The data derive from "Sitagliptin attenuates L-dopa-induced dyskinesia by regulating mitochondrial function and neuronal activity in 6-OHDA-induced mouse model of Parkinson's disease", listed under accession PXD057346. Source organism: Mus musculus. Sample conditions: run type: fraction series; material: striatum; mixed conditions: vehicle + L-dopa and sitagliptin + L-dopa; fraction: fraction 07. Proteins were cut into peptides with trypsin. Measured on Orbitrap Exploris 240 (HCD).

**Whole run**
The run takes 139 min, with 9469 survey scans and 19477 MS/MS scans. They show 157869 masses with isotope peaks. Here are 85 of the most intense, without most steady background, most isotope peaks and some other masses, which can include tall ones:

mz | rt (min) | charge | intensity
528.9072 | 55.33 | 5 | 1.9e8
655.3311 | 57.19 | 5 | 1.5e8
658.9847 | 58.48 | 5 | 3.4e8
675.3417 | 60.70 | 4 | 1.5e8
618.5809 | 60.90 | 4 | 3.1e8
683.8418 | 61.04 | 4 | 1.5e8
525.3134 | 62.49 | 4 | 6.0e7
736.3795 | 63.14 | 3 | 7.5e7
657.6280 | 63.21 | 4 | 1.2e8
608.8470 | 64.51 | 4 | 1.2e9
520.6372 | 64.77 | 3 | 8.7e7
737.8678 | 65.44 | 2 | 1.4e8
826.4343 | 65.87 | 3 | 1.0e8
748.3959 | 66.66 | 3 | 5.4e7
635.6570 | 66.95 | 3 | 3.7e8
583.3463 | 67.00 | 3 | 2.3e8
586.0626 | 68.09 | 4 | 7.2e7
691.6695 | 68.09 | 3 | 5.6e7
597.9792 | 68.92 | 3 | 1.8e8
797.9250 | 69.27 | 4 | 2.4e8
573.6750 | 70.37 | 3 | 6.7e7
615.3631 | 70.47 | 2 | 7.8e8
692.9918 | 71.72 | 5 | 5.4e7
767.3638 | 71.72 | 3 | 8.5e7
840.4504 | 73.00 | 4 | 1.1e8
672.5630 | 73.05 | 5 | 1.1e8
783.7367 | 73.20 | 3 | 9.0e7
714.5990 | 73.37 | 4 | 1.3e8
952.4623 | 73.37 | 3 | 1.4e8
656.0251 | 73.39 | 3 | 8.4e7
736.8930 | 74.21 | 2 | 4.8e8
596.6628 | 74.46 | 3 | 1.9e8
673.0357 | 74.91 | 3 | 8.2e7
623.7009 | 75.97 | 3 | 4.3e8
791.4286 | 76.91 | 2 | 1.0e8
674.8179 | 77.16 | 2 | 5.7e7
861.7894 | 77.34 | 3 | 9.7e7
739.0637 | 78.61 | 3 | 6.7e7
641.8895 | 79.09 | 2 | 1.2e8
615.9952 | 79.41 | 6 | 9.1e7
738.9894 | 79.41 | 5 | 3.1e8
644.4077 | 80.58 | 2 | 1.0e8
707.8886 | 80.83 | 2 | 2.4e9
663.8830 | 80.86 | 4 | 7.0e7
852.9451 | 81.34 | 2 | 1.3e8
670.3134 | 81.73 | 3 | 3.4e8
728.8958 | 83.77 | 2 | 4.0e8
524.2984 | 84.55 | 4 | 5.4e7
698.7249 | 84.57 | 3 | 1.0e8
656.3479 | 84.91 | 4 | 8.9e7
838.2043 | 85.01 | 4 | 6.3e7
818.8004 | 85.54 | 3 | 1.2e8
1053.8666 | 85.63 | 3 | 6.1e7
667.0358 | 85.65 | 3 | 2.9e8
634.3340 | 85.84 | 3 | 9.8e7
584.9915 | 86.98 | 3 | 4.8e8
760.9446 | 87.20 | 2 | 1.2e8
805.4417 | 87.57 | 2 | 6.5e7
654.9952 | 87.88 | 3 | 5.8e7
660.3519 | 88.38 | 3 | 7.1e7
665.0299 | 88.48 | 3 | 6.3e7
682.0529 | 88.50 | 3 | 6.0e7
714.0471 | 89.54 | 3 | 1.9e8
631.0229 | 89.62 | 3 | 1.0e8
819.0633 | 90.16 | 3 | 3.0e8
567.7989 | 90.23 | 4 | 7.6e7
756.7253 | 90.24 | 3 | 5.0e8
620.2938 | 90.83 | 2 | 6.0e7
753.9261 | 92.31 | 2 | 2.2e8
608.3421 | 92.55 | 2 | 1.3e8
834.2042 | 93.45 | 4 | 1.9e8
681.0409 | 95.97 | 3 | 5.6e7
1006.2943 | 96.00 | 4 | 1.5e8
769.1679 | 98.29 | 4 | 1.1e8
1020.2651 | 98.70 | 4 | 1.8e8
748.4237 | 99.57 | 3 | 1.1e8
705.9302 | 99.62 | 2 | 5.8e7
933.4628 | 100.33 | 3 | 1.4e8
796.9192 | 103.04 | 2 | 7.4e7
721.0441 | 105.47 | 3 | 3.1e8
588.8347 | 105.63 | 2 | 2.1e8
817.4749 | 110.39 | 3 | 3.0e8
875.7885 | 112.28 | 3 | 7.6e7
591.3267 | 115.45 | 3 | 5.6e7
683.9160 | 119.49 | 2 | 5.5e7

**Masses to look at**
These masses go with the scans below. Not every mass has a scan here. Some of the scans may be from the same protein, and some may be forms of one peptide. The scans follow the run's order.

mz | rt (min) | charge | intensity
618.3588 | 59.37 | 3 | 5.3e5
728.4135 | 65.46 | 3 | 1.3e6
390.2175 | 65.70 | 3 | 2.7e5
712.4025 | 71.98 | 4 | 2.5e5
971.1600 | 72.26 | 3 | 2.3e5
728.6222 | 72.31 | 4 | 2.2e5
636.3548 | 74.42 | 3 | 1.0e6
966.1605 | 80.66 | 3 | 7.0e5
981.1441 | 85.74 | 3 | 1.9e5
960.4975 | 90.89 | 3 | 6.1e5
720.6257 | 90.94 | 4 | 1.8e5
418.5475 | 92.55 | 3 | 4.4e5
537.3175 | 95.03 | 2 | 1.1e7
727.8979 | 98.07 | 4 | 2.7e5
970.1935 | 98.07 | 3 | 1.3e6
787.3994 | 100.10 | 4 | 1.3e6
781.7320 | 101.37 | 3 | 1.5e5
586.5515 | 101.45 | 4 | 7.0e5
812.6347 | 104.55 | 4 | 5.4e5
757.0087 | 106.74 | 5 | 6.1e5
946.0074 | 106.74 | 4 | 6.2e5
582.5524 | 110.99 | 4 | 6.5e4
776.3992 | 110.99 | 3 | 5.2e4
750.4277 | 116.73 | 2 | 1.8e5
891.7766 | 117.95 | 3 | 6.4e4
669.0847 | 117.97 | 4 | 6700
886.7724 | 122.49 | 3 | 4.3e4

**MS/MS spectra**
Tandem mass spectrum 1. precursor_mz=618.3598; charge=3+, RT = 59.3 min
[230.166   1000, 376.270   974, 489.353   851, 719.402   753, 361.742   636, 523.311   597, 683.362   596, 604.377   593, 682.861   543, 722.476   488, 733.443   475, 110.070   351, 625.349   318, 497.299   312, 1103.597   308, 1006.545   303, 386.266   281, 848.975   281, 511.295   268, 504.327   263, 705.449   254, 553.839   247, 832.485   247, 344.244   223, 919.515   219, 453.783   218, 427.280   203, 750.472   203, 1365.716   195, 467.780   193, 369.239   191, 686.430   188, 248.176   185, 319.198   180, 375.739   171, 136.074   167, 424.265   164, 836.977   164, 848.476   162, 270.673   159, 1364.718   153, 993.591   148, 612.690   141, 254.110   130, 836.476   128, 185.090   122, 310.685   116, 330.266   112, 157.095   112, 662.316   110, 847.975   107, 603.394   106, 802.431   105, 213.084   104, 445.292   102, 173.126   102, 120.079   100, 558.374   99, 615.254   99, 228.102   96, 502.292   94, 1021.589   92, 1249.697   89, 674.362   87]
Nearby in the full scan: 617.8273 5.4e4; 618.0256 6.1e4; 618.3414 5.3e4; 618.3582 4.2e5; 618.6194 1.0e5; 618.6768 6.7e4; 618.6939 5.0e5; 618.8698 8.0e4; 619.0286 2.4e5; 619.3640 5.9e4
What each peak is:
- 376.27: y1+ +K[TMT6plex]
- 489.35: y2+ +L
- 604.38: y3+ +D
- 719.40: y4+ +D
- 832.49: y5+ +L
- 919.52: y6+ +S
- 1006.55: y7+ +S
- 1103.60: y8+ +P
- 386.27: b1+ +[TMT6plex]-R
- 270.67: b3++ +PG
- 319.20: b4++ +P
- 750.47: b5+ +L
- 375.74: b5++
- 424.27: b6++ +P
- 467.78: b7++ +S
- 1021.59: b8+ +S
- 511.30: b8++
- 1249.70: b10+ +LD
- 625.35: b10++
- 1364.72: b11+ +D
- 682.86: b11++
- 523.31: b3-NH3+
- 310.69: b4-NH3++
- 733.44: b5-NH3+
- 502.29: b8-H2O++
- 722.48: a5+
- 993.59: a8+
- 612.69: p-NH3+++
- 157.10: PS-CO internal
- 185.09: PS internal
- 615.25: PSSLDD internal
- 230.17: whole tag
- 683.36: b11++ M+1
- 1365.72: b11+ M+1
Leading candidate: [TMT6plex]-RPGPLPSSLDDLK[TMT6plex]
How sure: 0.99

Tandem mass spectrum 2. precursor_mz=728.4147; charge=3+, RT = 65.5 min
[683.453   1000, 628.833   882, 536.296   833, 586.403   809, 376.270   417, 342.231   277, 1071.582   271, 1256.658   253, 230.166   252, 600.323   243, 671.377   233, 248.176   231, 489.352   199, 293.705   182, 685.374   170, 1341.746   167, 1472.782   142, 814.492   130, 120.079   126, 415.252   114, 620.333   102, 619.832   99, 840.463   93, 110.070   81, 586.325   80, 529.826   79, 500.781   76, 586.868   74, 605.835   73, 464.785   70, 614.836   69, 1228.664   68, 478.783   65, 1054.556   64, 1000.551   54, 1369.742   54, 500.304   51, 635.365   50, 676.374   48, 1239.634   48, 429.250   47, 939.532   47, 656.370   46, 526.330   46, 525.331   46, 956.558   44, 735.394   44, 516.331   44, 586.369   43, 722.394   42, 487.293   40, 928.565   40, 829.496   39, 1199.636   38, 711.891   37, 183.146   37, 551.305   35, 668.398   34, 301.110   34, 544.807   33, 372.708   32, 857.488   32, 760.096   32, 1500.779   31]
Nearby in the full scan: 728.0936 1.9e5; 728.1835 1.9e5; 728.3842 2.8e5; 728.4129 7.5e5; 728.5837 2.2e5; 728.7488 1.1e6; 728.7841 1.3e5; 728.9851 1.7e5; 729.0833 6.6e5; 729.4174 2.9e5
What each peak is:
- 376.27: y1+ +K[TMT6plex]
- 489.35: y2+ +L
- 586.40: y3+ +P
- 293.71: y3++
- 683.45: y4+ +P
- 342.23: y4++
- 814.49: y5+ +M
- 372.71: b4++
- 857.49: b5+ +L
- 429.25: b5++
- 956.56: b6+ +V
- 478.78: b6++
- 1071.58: b7+ +D
- 536.30: b7++
- 1199.64: b8+ +Q
- 600.32: b8++
- 1256.66: b9+ +G
- 628.83: b9++
- 1369.74: b10+ +I
- 685.37: b10++
- 1500.78: b11+ +M
- 605.84: y9-NH3++
- 840.46: b5-NH3+
- 939.53: b6-NH3+
- 1054.56: b7-NH3+
- 1239.63: b9-NH3+
- 619.83: b9-H2O++
- 676.37: b10-H2O++
- 829.50: a5+
- 928.57: a6+
- 1228.66: a9+
- 1341.75: a10+
- 1472.78: a11+
- 301.11: DQG internal
- 230.17: whole tag
- 620.33: b9-H2O++ M+1
Leading candidate: [TMT6plex]-TREQLVDQGIMPPLK[TMT6plex]
How sure: 0.99

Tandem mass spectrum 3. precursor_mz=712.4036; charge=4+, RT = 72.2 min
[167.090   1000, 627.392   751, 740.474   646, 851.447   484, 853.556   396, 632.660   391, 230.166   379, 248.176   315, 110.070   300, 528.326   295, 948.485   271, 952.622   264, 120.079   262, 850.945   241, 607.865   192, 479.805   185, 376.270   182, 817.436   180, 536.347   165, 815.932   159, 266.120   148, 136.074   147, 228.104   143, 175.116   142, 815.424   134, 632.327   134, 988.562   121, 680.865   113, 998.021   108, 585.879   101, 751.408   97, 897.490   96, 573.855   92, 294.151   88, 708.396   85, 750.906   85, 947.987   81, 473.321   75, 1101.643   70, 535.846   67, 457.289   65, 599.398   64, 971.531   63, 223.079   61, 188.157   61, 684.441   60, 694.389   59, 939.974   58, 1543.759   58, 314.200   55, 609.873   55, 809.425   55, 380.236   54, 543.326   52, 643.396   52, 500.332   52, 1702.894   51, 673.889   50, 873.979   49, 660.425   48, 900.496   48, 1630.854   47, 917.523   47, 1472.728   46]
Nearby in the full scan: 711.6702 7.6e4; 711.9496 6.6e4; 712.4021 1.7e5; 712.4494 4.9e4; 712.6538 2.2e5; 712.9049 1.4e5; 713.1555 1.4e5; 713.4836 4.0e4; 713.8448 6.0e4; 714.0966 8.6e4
What each peak is:
- 175.12: y1+ +R
- 660.43: y3+ +QK[TMT6plex]
- 917.52: y5+ +QE
- 988.56: y6+ +A
- 1101.64: y7+ +I
- 607.87: y8++ +L
- 750.91: y11++ +NGD
- 815.42: y12++ +E
- 850.95: y13++ +A
- 947.99: y14++ +H[Carbamidomethyl]
- 632.33: y14+++
- 457.29: b3+ +[TMT6plex]-GLG
- 528.33: b4+ +A
- 627.39: b5+ +V
- 740.47: b6+ +I
- 853.56: b7+ +L
- 952.62: b8+ +V
- 573.86: b9++ +H[Carbamidomethyl]
- 673.89: b11++ +AE
- 643.40: y3-NH3+
- 900.50: y5-NH3+
- 971.53: y6-NH3+
- 500.33: a4+
- 599.40: a5+
- 110.07: imm(H)
- 230.17: whole tag
- 751.41: y11++ M+1
- 815.93: y12++ M+1
- 851.45: y13++ M+1
Leading candidate: [TMT6plex]-GLGAVILVH[Carbamidomethyl]AENGDLIAQEQK[TMT6plex]R
How sure: 0.90

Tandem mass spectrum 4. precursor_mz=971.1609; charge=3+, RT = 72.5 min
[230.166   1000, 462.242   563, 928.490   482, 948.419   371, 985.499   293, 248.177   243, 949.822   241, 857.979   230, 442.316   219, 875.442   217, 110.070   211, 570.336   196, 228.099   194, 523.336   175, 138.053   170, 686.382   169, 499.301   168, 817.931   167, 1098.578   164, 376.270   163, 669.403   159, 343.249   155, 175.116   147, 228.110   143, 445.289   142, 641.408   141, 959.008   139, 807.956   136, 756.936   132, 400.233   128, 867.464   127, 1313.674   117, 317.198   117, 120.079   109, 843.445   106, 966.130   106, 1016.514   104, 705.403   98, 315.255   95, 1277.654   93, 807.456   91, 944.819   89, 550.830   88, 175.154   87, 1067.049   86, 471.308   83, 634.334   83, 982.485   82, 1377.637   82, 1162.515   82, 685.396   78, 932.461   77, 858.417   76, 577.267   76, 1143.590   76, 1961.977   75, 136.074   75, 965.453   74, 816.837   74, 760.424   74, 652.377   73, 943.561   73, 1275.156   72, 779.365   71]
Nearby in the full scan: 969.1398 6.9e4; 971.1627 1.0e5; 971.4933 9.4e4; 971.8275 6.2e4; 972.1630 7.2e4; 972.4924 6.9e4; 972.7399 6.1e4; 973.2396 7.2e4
What each peak is:
- 376.27: y1+ +K[TMT6plex]
- 523.34: y2+ +F
- 652.38: y3+ +E
- 928.49: y5+ +FE
- 985.50: y6+ +G
- 1098.58: y7+ +L
- 756.94: y9++ +GK[TMT6plex]
- 807.46: y10++ +T
- 857.98: y11++ +T
- 959.01: y13++ +SD
- 1016.51: y14++ +D
- 317.20: b1+ +[TMT6plex]-S
- 634.33: b4+ +M[Oxidation]VA
- 400.23: b2-CH4SO+
- 499.30: b3-CH4SO+
- 570.34: b4-CH4SO+
- 669.40: b5-CH4SO+
- 949.82: p-CH4SO+++
- 120.08: imm(F)
- 230.17: whole tag
- 807.96: y10++ M+1
Leading candidate: [TMT6plex]-SM[Oxidation]VAVM[Oxidation]DSDTTGK[TMT6plex]LGFEEFK[TMT6plex]
How sure: 0.99

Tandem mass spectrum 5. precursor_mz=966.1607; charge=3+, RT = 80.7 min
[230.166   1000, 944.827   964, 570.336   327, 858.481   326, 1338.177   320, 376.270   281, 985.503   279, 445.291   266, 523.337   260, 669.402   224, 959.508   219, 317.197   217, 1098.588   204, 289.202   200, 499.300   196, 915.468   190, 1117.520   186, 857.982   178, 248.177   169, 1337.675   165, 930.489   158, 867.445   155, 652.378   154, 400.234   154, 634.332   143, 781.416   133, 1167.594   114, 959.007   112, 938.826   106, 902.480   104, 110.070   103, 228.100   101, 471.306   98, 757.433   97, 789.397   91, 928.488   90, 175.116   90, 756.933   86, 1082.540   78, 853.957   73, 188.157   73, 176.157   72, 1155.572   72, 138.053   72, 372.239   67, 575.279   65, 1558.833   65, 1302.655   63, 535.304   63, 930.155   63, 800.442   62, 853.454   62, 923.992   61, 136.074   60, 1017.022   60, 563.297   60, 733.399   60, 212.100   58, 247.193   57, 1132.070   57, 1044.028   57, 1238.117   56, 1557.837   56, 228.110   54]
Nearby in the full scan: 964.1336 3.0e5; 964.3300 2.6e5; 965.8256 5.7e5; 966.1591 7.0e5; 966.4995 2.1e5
What each peak is:
- 376.27: y1+ +K[TMT6plex]
- 523.34: y2+ +F
- 652.38: y3+ +E
- 781.42: y4+ +E
- 928.49: y5+ +F
- 985.50: y6+ +G
- 1098.59: y7+ +L
- 756.93: y9++ +GK[TMT6plex]
- 857.98: y11++ +TT
- 959.01: y13++ +SD
- 317.20: b1+ +[TMT6plex]-S
- 563.30: b3+ +M[Oxidation]V
- 634.33: b4+ +A
- 733.40: b5+ +V
- 400.23: b2-CH4SO+
- 499.30: b3-CH4SO+
- 570.34: b4-CH4SO+
- 669.40: b5-CH4SO+
- 800.44: b6-CH4SO+
- 915.47: b7-CH4SO+
- 1117.52: b9-CH4SO+
- 289.20: a1+
- 535.30: a3+
- 230.17: whole tag
- 757.43: y9++ M+1
- 858.48: y11++ M+1
- 959.51: y13++ M+1
Leading candidate: [TMT6plex]-SM[Oxidation]VAVMDSDTTGK[TMT6plex]LGFEEFK[TMT6plex] isolated at M+1
How sure: 0.99

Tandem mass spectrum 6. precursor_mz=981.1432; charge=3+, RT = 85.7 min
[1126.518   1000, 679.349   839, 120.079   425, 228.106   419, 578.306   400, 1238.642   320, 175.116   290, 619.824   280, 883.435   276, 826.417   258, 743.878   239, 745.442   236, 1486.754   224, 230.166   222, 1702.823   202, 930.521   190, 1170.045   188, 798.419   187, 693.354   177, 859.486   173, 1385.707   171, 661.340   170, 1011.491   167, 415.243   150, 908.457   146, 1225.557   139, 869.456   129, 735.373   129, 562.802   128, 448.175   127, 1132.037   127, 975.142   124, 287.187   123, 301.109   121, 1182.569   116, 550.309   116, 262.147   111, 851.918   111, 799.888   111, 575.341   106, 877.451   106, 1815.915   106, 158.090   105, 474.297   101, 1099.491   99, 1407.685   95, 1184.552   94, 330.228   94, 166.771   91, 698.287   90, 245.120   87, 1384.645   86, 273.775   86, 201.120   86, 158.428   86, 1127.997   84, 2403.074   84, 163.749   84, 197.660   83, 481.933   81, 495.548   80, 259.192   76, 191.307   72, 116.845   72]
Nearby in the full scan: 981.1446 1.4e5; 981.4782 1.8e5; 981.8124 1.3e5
What each peak is:
- 175.12: y1+ +R
- 262.15: y2+ +S
- 474.30: y4+ +LV
- 575.34: y5+ +T
- 745.44: y7+ +GL
- 859.49: y8+ +N
- 930.52: y9+ +A
- 562.80: y10++ +H[Carbamidomethyl]
- 1238.64: y11+ +N
- 619.82: y11++
- 1385.71: y12+ +F
- 693.35: y12++
- 1486.75: y13+ +T
- 743.88: y13++
- 1702.82: y15+ +SE
- 851.92: y15++
- 1815.92: y16+ +I
- 908.46: y16++
- 1132.04: y20++
- 1182.57: y21++ +T
- 287.19: b1+ +[TMT6plex]-G
- 415.24: b3+ +AG
- 578.31: b4+ +Y
- 679.35: b5+ +T
- 826.42: b6+ +F
- 883.44: b7+ +G
- 1011.49: b8+ +Q
- 1126.52: b9+ +D
- 158.09: y1-NH3+
- 245.12: y2-NH3+
- 735.37: y13-NH3++
- 799.89: y14-NH3++
- 661.34: b5-H2O+
- 1225.56: b21-H2O++
- 259.19: a1+
- 330.23: a2+
- 550.31: a4+
- 798.42: a6+
- 975.14: p-H2O+++
- 201.12: IS internal
- 301.11: GQD internal
- 448.18: FGQD internal
- 120.08: imm(F)
- 230.17: whole tag
Leading candidate: [TMT6plex]-GAGYTFGQDISETFNH[Carbamidomethyl]ANGLTLVSR
How sure: 0.90

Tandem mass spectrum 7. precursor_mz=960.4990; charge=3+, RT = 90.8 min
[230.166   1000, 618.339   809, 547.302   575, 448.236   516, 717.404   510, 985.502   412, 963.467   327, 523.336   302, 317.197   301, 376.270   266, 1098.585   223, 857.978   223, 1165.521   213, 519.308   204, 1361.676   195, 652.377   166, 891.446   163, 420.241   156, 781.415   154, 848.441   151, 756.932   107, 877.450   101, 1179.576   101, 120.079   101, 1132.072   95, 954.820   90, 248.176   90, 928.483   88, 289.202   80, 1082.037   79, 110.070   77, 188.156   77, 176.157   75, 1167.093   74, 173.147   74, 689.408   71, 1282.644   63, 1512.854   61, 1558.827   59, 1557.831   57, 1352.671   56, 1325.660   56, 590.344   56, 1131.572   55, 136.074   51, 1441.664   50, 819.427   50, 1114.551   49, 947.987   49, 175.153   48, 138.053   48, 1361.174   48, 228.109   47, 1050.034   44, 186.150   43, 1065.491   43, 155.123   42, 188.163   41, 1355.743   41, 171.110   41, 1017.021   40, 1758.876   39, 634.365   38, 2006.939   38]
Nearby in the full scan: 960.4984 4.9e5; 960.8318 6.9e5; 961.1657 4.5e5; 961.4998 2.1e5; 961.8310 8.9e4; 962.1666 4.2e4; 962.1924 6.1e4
Against scan 4, the neutral mass is about 31.99 Da lighter. The peaks in common include that scan's y1+, y2+, y3+, y5+, y6+, y7+, y9++ and y11++.
What each peak is:
- 376.27: y1+ +K[TMT6plex]
- 523.34: y2+ +F
- 652.38: y3+ +E
- 781.42: y4+ +E
- 928.48: y5+ +F
- 985.50: y6+ +G
- 1098.59: y7+ +L
- 1512.85: y9+ +GK[TMT6plex]
- 756.93: y9++
- 857.98: y11++ +TT
- 1082.04: y15++
- 1131.57: y16++ +V
- 1167.09: y17++ +A
- 317.20: b1+ +[TMT6plex]-S
- 448.24: b2+ +M
- 547.30: b3+ +V
- 618.34: b4+ +A
- 717.40: b5+ +V
- 848.44: b6+ +M
- 963.47: b7+ +D
- 1165.52: b9+ +SD
- 891.45: b13++
- 947.99: b14++ +L
- 1050.03: b16++ +GF
- 1114.55: b17++ +E
- 634.37: y3-H2O+
- 289.20: a1+
- 420.24: a2+
- 519.31: a3+
- 590.34: a4+
- 689.41: a5+
- 954.82: p-NH3+++
- 171.11: VA internal
- 120.08: imm(F)
- 230.17: whole tag
- 1132.07: y16++ M+1
Leading candidate: [TMT6plex]-SMVAVMDSDTTGK[TMT6plex]LGFEEFK[TMT6plex]
How sure: 0.99

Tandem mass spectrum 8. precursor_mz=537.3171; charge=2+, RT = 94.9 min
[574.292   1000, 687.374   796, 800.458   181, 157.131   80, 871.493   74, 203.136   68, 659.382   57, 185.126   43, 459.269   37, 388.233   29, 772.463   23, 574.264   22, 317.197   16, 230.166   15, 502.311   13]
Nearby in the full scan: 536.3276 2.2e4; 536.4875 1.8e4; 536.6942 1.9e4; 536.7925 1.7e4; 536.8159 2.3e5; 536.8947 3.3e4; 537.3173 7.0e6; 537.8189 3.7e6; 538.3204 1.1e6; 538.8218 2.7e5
What each peak is:
- 203.14: y2+ +LA
- 317.20: b1+ +[TMT6plex]-S
- 388.23: b2+ +A
- 459.27: b3+ +A
- 574.29: b4+ +D
- 687.37: b5+ +I
- 800.46: b6+ +I
- 871.49: b7+ +A
- 185.13: y2-H2O+
- 659.38: a5+
- 772.46: a6+
- 230.17: whole tag
Leading candidate: [TMT6plex]-SAADIIALA
How sure: 0.99

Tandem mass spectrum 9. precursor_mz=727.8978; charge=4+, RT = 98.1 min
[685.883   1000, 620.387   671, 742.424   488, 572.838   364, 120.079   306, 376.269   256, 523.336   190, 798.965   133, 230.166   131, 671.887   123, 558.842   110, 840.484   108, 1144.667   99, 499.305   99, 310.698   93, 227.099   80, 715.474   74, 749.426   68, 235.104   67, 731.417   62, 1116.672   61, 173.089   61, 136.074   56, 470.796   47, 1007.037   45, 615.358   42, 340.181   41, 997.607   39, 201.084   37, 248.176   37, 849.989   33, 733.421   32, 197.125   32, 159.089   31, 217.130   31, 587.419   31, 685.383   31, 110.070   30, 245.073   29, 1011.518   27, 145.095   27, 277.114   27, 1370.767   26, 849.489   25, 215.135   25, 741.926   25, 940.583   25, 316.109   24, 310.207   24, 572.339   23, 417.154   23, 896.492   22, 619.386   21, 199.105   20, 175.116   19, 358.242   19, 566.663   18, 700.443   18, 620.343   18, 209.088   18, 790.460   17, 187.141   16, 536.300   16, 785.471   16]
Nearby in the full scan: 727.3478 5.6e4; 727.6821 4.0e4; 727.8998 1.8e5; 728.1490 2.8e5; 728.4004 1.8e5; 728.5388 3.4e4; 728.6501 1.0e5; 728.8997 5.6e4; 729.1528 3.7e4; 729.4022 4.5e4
What each peak is:
- 376.27: y1+ +K[TMT6plex]
- 523.34: y2+ +F
- 620.39: y3+ +P
- 310.70: y3++
- 749.43: y4+ +E
- 896.49: y5+ +F
- 1011.52: y6+ +D
- 587.42: b1+ +[TMT6plex]-K[TMT6plex]
- 715.47: b2+ +Q
- 358.24: b2++
- 940.58: b4+ +PQ
- 470.80: b4++
- 997.61: b5+ +G
- 499.31: b5++
- 1144.67: b6+ +F
- 572.84: b6++
- 1370.77: b8+ +PE
- 685.88: b8++
- 742.42: b9++ +I
- 798.97: b10++ +L
- 849.49: b11++ +T
- 1007.04: b14++ +AED
- 731.42: y4-H2O+
- 733.42: b9-H2O++
- 790.46: b10-NH3++
- 840.48: b11-H2O++
- 1116.67: a6+
- 145.10: TA-CO internal
- 173.09: TA internal
- 187.14: LT-CO internal
- 197.13: LT-H2O internal
- 199.11: PE-CO internal
- 201.08: AE internal
- 209.09: PE-H2O internal
- 215.14: LT internal
- 227.10: PE internal
- 245.07: ED internal
- 277.11: FE internal
- 316.11: AED internal
- 340.18: PEI internal
- 417.15: TAED internal
- 120.08: imm(F)
- 230.17: whole tag
- 849.99: b11++ M+1
Leading candidate: [TMT6plex]-K[TMT6plex]QPQGFPEILTAEDFEPFK[TMT6plex]
How sure: 0.99

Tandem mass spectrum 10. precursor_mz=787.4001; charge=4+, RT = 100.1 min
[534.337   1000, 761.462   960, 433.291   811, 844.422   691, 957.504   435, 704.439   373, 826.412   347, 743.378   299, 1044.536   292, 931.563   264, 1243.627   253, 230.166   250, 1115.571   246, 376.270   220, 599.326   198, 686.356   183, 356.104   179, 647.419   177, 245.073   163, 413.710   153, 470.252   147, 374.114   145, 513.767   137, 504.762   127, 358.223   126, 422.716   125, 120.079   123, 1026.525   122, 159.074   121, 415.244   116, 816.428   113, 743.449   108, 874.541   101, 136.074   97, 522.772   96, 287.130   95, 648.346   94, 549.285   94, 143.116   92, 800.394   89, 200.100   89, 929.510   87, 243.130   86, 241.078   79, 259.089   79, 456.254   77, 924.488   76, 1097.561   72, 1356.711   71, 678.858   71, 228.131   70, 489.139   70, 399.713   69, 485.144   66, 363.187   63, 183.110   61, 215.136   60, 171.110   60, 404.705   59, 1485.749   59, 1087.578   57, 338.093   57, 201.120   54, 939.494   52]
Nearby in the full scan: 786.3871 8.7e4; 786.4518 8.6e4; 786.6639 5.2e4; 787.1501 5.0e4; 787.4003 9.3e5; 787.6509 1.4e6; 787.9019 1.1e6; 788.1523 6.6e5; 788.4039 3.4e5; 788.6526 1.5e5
What each peak is:
- 376.27: y1+ +K[TMT6plex]
- 433.29: y2+ +G
- 534.34: y3+ +T
- 647.42: y4+ +L
- 704.44: y5+ +G
- 761.46: y6+ +G
- 874.54: y7+ +I
- 931.56: y8+ +G
- 358.22: b1+ +[TMT6plex]-Q
- 415.24: b2+ +G
- 599.33: b4+ +PS
- 686.36: b5+ +S
- 743.38: b6+ +G
- 844.42: b7+ +T
- 957.50: b8+ +L
- 1044.54: b9+ +S
- 1115.57: b10+ +A
- 1243.63: b11+ +Q
- 1356.71: b12+ +L
- 1485.75: b13+ +E
- 743.45: y6-H2O+
- 826.41: b7-H2O+
- 939.49: b8-H2O+
- 1026.53: b9-H2O+
- 1097.56: b10-H2O+
- 816.43: a7+
- 929.51: a8+
- 1087.58: a10+
- 143.12: LG-CO internal
- 159.07: GT internal
- 171.11: LG internal
- 183.11: LS-H2O internal
- 200.10: AQ internal
- 201.12: LS internal
- 215.14: TL internal
- 228.13: GIG internal
- 241.08: EE-H2O internal
- 243.13: LE internal
- 245.07: ED internal
- 259.09: EE internal
- 287.13: SAQ internal
- 356.10: EED-H2O internal
- 374.11: EED internal
- 489.14: DEED internal
- 230.17: whole tag
Leading candidate: [TMT6plex]-QGPSSGTLSAQLEEDEEDLGIGGLTGK[TMT6plex]
How sure: 0.99

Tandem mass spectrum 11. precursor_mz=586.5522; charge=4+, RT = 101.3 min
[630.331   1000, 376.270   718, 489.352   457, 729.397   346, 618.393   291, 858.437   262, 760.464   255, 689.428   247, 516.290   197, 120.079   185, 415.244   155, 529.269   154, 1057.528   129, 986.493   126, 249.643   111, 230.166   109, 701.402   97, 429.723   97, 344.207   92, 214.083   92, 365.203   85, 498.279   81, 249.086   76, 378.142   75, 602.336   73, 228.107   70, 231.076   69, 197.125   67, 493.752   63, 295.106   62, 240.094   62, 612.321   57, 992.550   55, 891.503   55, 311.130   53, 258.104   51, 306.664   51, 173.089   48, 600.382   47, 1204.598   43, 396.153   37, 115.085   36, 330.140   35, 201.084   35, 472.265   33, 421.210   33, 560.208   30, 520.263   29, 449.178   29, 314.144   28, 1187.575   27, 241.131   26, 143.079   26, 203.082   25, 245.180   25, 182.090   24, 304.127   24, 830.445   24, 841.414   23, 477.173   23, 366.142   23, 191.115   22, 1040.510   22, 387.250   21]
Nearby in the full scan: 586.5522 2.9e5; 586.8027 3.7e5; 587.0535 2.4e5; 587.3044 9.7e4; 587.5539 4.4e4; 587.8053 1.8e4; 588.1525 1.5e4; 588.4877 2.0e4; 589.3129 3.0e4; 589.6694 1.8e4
What each peak is:
- 376.27: y1+ +K[TMT6plex]
- 489.35: y2+ +I
- 245.18: y2++
- 618.39: y3+ +E
- 689.43: y4+ +A
- 760.46: y5+ +A
- 891.50: y6+ +M
- 992.55: y7+ +T
- 344.21: b1+ +[TMT6plex]-N
- 415.24: b2+ +A
- 516.29: b3+ +T
- 630.33: b4+ +N
- 729.40: b5+ +V
- 858.44: b6+ +E
- 986.49: b7+ +Q
- 1057.53: b8+ +A
- 1204.60: b9+ +F
- 600.38: y3-H2O+
- 498.28: b3-H2O+
- 612.32: b4-H2O+
- 841.41: b6-NH3+
- 1040.51: b8-NH3+
- 1187.58: b9-NH3+
- 387.25: a2+
- 602.34: a4+
- 701.40: a5+
- 830.45: a6+
- 115.09: AA-CO internal
- 143.08: AA internal
- 173.09: AT internal
- 201.08: AE internal
- 203.08: MA internal
- 231.08: M[Oxidation]T-H2O internal
- 240.09: EQ-H2O internal
- 249.09: M[Oxidation]T internal
- 258.10: EQ internal
- 295.11: FM[Oxidation] internal
- 304.13: TMA internal
- 366.14: AFM[Oxidation] internal
- 378.14: FM[Oxidation]T-H2O internal
- 396.15: FM[Oxidation]T internal
- 120.08: imm(F)
- 230.17: whole tag
Leading candidate: [TMT6plex]-NATNVEQAFM[Oxidation]TMAAEIK[TMT6plex]
How sure: 0.98

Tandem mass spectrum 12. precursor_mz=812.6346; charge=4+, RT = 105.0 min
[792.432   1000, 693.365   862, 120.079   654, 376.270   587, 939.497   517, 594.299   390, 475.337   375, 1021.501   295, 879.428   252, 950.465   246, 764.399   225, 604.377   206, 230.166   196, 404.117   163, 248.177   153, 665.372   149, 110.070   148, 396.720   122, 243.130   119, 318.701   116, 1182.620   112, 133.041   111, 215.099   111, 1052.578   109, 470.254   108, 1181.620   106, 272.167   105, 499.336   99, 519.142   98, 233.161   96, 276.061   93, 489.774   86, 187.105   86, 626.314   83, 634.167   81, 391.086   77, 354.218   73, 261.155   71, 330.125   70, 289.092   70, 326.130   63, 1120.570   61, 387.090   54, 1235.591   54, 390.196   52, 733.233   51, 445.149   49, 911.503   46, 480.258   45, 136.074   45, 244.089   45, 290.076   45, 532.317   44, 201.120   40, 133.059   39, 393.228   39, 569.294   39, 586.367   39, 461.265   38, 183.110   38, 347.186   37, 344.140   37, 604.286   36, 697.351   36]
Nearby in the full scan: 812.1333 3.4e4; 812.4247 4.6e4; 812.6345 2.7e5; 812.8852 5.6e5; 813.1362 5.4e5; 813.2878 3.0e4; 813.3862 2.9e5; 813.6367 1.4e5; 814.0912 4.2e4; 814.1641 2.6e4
What each peak is:
- 376.27: y1+ +K[TMT6plex]
- 475.34: y2+ +V
- 604.38: y3+ +E
- 764.40: y4+ +C[Carbamidomethyl]
- 879.43: y5+ +D
- 950.47: y6+ +A
- 1021.50: y7+ +A
- 1120.57: y8+ +V
- 1235.59: y9+ +D
- 393.23: b1+ +[TMT6plex]-Y
- 480.26: b2+ +S
- 594.30: b3+ +N
- 693.37: b4+ +V
- 792.43: b5+ +V
- 939.50: b6+ +F
- 1052.58: b7+ +L
- 1181.62: b8+ +E
- 586.37: y3-H2O+
- 665.37: a4+
- 911.50: a6+
- 187.11: VD-CO internal
- 215.10: VD internal
- 233.16: FL-CO internal
- 243.13: LE internal
- 244.09: QD internal
- 261.16: FL internal
- 276.06: DC[Carbamidomethyl] internal
- 289.09: C[Carbamidomethyl]Q internal
- 290.08: C[Carbamidomethyl]E internal
- 326.13: EVD-H2O internal
- 330.13: DVD internal
- 344.14: EVD internal
- 390.20: FLE internal
- 391.09: DDC[Carbamidomethyl] internal
- 404.12: DC[Carbamidomethyl]Q internal
- 445.15: DVDD internal
- 519.14: DDC[Carbamidomethyl]Q internal
- 120.08: imm(F)
- 133.04: imm(C(cam))
- 136.07: imm(Y)
- 230.17: whole tag
- 1182.62: b8+ M+1
Leading candidate: [TMT6plex]-YSNVVFLEVDVDDC[Carbamidomethyl]QDVAADC[Carbamidomethyl]EVK[TMT6plex]
How sure: 0.99

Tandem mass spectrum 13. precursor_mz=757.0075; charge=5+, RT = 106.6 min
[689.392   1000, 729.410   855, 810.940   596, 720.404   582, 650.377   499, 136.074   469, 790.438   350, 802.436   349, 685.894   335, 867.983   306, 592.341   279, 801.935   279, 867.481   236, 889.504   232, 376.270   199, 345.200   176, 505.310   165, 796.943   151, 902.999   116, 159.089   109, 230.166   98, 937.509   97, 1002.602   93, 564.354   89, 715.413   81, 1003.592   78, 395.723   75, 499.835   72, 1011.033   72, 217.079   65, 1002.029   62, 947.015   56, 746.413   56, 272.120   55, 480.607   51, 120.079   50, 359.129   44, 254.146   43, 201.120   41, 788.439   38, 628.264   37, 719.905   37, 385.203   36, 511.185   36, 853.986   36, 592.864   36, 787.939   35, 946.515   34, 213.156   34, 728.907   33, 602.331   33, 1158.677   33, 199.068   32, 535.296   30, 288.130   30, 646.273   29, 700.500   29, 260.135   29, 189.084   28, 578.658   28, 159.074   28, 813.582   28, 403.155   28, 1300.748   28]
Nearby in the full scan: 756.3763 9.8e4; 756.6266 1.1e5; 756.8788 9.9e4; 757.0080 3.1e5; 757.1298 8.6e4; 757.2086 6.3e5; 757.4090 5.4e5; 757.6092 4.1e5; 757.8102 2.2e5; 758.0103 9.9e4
What each peak is:
- 376.27: y1+ +K[TMT6plex]
- 505.31: y2+ +E
- 592.34: y3+ +S
- 689.39: y4+ +P
- 345.20: y4++
- 790.44: y5+ +T
- 395.72: y5++
- 889.50: y6+ +V
- 1158.68: y9+ +GVI
- 700.50: b2+ +[TMT6plex]-K[TMT6plex]I
- 813.58: b3+ +L
- 499.84: b5++ +GQ
- 564.35: b6++ +E
- 592.86: b7++ +G
- 650.38: b8++ +D
- 685.89: b9++ +A
- 729.41: b10++ +S
- 810.94: b11++ +Y
- 867.48: b12++ +L
- 903.00: b13++ +A
- 946.52: b14++ +S
- 1011.03: b15++ +E
- 720.40: b10-H2O++
- 801.94: b11-H2O++
- 937.51: b14-H2O++
- 1002.03: b15-H2O++
- 159.07: AS internal
- 189.08: ST internal
- 199.07: SE-H2O internal
- 201.12: IS internal
- 213.16: VI internal
- 217.08: SE internal
- 260.14: TW-CO internal
- 272.12: DGV internal
- 288.13: TW internal
- 359.13: WDG internal
- 385.20: DGVI internal
- 403.16: TWD internal
- 136.07: imm(Y)
- 159.09: imm(W)
- 230.17: whole tag
- 802.44: b11-H2O++ M+1
- 867.98: b12++ M+1
- 947.02: b14++ M+1
Leading candidate: [TMT6plex]-K[TMT6plex]ILGQEGDASYLASEISTWDGVIVTPSEK[TMT6plex]
How sure: 0.99

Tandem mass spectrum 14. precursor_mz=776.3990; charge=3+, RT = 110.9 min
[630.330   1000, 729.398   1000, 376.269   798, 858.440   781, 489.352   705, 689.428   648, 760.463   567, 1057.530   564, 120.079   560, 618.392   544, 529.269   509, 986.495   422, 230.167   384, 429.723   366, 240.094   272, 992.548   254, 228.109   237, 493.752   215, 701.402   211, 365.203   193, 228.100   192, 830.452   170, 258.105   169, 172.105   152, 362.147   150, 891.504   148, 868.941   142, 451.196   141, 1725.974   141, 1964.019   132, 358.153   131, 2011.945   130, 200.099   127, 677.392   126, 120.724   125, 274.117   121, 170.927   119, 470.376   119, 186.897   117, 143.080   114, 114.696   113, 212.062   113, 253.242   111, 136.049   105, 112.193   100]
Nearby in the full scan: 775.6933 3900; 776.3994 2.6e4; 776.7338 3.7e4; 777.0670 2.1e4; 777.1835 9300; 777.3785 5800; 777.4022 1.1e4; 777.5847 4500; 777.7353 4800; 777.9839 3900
Against scan 11, this peptide measures about 16.00 Da lighter. Recurring here: that scan's b8+, y1+, y2+, y3+, y4+, y5+, y6+ and y7+.
What each peak is:
- 376.27: y1+ +K[TMT6plex]
- 489.35: y2+ +I
- 618.39: y3+ +E
- 689.43: y4+ +A
- 760.46: y5+ +A
- 891.50: y6+ +M
- 992.55: y7+ +T
- 630.33: b4+
- 729.40: b5+ +V
- 858.44: b6+ +E
- 986.50: b7+ +Q
- 1057.53: b8+ +A
- 701.40: a5+
- 143.08: AA internal
- 172.11: QA-CO internal
- 200.10: QA internal
- 240.09: EQ-H2O internal
- 258.11: EQ internal
- 274.12: MAA internal
- 451.20: AFMT internal
- 120.08: imm(F)
- 230.17: whole tag
Leading candidate: [TMT6plex]-NATNVEQAFMTMAAEIK[TMT6plex]
How sure: 0.99

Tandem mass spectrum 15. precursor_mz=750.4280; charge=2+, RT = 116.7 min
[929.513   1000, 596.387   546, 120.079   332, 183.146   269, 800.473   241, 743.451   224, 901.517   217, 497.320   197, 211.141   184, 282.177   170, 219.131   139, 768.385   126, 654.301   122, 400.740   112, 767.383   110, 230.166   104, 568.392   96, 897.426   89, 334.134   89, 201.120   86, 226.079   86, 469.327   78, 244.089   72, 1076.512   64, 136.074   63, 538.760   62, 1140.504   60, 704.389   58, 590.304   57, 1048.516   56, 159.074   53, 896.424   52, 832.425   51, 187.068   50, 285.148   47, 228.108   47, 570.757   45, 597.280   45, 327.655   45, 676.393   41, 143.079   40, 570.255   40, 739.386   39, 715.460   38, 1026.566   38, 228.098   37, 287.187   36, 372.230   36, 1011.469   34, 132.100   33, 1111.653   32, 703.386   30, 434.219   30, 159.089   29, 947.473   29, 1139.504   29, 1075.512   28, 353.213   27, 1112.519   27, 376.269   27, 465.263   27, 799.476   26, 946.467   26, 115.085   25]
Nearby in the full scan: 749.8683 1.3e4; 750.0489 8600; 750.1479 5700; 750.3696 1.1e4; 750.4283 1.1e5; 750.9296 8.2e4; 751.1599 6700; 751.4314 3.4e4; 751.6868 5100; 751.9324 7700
What each peak is:
- 132.10: y1+ +L
- 219.13: y2+ +S
- 287.19: b1+ +[TMT6plex]-G
- 497.32: b3+ +PL
- 596.39: b4+ +V
- 743.45: b5+ +F
- 800.47: b6+ +G
- 929.51: b7+ +E
- 1026.57: b8+ +P
- 201.12: y2-H2O+
- 739.39: y8-H2O+
- 469.33: a3+
- 568.39: a4+
- 715.46: a5+
- 901.52: a7+
- 115.09: AA-CO internal
- 143.08: AA internal
- 159.07: AS internal
- 183.15: PL-CO internal
- 187.07: GE internal
- 211.14: PL internal
- 282.18: PIA internal
- 334.13: FGE internal
- 353.21: PIAA internal
- 120.08: imm(F)
- 230.17: whole tag
Leading candidate: [TMT6plex]-GPLVFGEPIAASL
How sure: 0.99

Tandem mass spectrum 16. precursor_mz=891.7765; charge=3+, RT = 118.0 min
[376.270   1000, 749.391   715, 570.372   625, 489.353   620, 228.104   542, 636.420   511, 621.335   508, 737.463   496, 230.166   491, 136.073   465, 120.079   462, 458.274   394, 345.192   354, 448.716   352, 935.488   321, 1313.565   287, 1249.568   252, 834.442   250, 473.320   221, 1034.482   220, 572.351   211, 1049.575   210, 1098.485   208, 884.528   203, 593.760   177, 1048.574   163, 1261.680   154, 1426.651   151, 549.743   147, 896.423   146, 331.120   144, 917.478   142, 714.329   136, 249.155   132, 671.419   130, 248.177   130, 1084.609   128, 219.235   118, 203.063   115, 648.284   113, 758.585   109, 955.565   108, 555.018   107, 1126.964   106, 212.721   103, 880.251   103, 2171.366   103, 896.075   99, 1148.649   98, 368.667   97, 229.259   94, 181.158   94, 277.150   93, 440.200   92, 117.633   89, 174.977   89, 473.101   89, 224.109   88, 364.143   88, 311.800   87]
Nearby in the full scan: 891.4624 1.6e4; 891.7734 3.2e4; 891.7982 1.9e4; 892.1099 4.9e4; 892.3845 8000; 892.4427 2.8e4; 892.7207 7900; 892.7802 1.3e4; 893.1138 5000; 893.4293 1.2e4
What each peak is:
- 376.27: y1+ +K[TMT6plex]
- 489.35: y2+ +L
- 636.42: y3+ +F
- 737.46: y4+ +T
- 884.53: y5+ +F
- 955.57: y6+ +A
- 1084.61: y7+ +E
- 345.19: b1+ +[TMT6plex]-D
- 458.27: b2+ +L
- 621.34: b3+ +Y
- 749.39: b4+ +Q
- 896.42: b5+ +M[Oxidation]
- 1098.49: b7+ +SD
- 1313.57: b9+ +SQ
- 1426.65: b10+ +L
- 1034.48: b7-CH4SO+
- 1249.57: b9-CH4SO+
- 203.06: SD internal
- 249.16: LY-CO internal
- 277.15: LY internal
- 331.12: DSQ internal
- 364.14: YEA internal
- 120.08: imm(F)
- 136.07: imm(Y)
- 230.17: whole tag
Leading candidate: [TMT6plex]-DLYQM[Oxidation]SDSQLYEAFTFLK[TMT6plex]
How sure: 0.99
Another precursor seems to contribute: [TMT6plex]-TQLFDTLVNFFPDSM[Oxidation]TPPK[TMT6plex]/3 at m/z 891.47, with y2+ 473.32, y3+ 570.37, b3+ 572.35, y4+ 671.42, b5+ 834.44, b6+ 935.49, b7+ 1048.57, b9+ 1261.68

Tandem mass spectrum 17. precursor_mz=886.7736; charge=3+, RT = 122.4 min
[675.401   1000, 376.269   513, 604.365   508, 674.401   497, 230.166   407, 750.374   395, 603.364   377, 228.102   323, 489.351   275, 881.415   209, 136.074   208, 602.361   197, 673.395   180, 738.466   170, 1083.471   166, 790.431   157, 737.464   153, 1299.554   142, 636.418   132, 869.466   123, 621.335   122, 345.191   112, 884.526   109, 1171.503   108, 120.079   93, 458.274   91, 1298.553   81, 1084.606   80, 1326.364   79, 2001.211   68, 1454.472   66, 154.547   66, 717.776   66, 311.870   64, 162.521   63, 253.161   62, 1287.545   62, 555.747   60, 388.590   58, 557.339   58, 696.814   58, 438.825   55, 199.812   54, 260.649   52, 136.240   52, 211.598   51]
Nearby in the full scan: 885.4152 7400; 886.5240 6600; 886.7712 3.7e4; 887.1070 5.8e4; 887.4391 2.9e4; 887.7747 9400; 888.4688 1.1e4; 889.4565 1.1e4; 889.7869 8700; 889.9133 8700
Relative to scan 16, this peptide measures about 15.01 Da lighter. Shared peaks include that scan's b2+, b3+, y1+, y2+, y3+, y4+, y5+ and y7+. Shifted by that mass: scan 16's b5+ to 881.42, b7+ to 1083.47, b9+ to 1298.55.
What each peak is:
- 376.27: y1+ +K[TMT6plex]
- 489.35: y2+ +L
- 636.42: y3+ +F
- 737.46: y4+ +T
- 884.53: y5+ +F
- 1084.61: y7+ +EA
- 345.19: b1+ +[TMT6plex]-D
- 458.27: b2+ +L
- 621.34: b3+ +Y
- 750.37: b4+ +Q[Deamidated]
- 881.42: b5+ +M
- 1083.47: b7+ +SD
- 1298.55: b9+ +SQ
- 120.08: imm(F)
- 136.07: imm(Y)
- 230.17: whole tag
Leading candidate: [TMT6plex]-DLYQ[Deamidated]MSDSQLYEAFTFLK[TMT6plex]
How sure: 0.99

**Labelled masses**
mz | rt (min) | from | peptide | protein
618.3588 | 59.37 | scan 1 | [TMT6plex]-RPGPLPSSLDDLK[TMT6plex] | Mrtfb
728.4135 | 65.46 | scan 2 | [TMT6plex]-TREQLVDQGIMPPLK[TMT6plex] | Mrtfb
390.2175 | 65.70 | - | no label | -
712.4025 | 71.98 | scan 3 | [TMT6plex]-GLGAVILVH[Carbamidomethyl]AENGDLIAQEQK[TMT6plex]R | Crmp1
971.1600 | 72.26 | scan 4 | [TMT6plex]-SM[Oxidation]VAVM[Oxidation]DSDTTGK[TMT6plex]LGFEEFK[TMT6plex] | Capns1
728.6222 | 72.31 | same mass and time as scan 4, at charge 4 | [TMT6plex]-SM[Oxidation]VAVM[Oxidation]DSDTTGK[TMT6plex]LGFEEFK[TMT6plex] | Capns1
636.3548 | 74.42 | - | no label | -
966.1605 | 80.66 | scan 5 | [TMT6plex]-SM[Oxidation]VAVMDSDTTGK[TMT6plex]LGFEEFK[TMT6plex] isolated at M+1 | Capns1
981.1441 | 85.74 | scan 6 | [TMT6plex]-GAGYTFGQDISETFNH[Carbamidomethyl]ANGLTLVSR | Ppp2cb (or a close relative)
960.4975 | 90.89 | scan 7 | [TMT6plex]-SMVAVMDSDTTGK[TMT6plex]LGFEEFK[TMT6plex] | Capns1
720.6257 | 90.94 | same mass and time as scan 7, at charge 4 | [TMT6plex]-SMVAVMDSDTTGK[TMT6plex]LGFEEFK[TMT6plex] | Capns1
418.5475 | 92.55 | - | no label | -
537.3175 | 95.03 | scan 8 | [TMT6plex]-SAADIIALA | Crmp1
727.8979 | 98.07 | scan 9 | [TMT6plex]-K[TMT6plex]QPQGFPEILTAEDFEPFK[TMT6plex] | Mrtfb
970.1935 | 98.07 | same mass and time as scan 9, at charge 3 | [TMT6plex]-K[TMT6plex]QPQGFPEILTAEDFEPFK[TMT6plex] | Mrtfb
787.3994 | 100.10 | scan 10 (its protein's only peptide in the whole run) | [TMT6plex]-QGPSSGTLSAQLEEDEEDLGIGGLTGK[TMT6plex] | Tubgcp4 (rests on one peptide)
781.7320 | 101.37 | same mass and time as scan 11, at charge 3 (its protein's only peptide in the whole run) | [TMT6plex]-NATNVEQAFM[Oxidation]TMAAEIK[TMT6plex] | Rab1b (rests on one peptide)
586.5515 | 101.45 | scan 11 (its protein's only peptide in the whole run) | [TMT6plex]-NATNVEQAFM[Oxidation]TMAAEIK[TMT6plex] | Rab1b (rests on one peptide)
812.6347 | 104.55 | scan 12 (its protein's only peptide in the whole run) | [TMT6plex]-YSNVVFLEVDVDDC[Carbamidomethyl]QDVAADC[Carbamidomethyl]EVK[TMT6plex] | Txn (rests on one peptide)
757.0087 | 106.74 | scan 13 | [TMT6plex]-K[TMT6plex]ILGQEGDASYLASEISTWDGVIVTPSEK[TMT6plex] | Ilf2
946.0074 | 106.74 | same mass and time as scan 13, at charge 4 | [TMT6plex]-K[TMT6plex]ILGQEGDASYLASEISTWDGVIVTPSEK[TMT6plex] | Ilf2
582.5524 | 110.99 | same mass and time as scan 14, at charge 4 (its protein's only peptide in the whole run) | [TMT6plex]-NATNVEQAFMTMAAEIK[TMT6plex] | Rab1b (rests on one peptide)
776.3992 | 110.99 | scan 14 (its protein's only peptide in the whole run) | [TMT6plex]-NATNVEQAFMTMAAEIK[TMT6plex] | Rab1b (rests on one peptide)
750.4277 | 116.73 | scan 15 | [TMT6plex]-GPLVFGEPIAASL | Crmp1
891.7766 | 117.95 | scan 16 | [TMT6plex]-DLYQM[Oxidation]SDSQLYEAFTFLK[TMT6plex] | Crmp1
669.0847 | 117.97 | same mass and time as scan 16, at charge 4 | [TMT6plex]-DLYQM[Oxidation]SDSQLYEAFTFLK[TMT6plex] | Crmp1
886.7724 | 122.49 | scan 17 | [TMT6plex]-DLYQ[Deamidated]MSDSQLYEAFTFLK[TMT6plex] | Crmp1

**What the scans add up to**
- Scans 1, 2 and 9: 3 peptides of Myocardin-related transcription factor B (Mrtfb, P59759). These scans cover residues 7-25, 51-65 and 375-387 of its 1080 residues.
- Scans 3, 8, 15, 16 and 17: 4 peptides of Dihydropyrimidinase-related protein 1 (Crmp1, P97427). These scans cover residues 172-211, 259-267 and 271-283 of its 572 residues.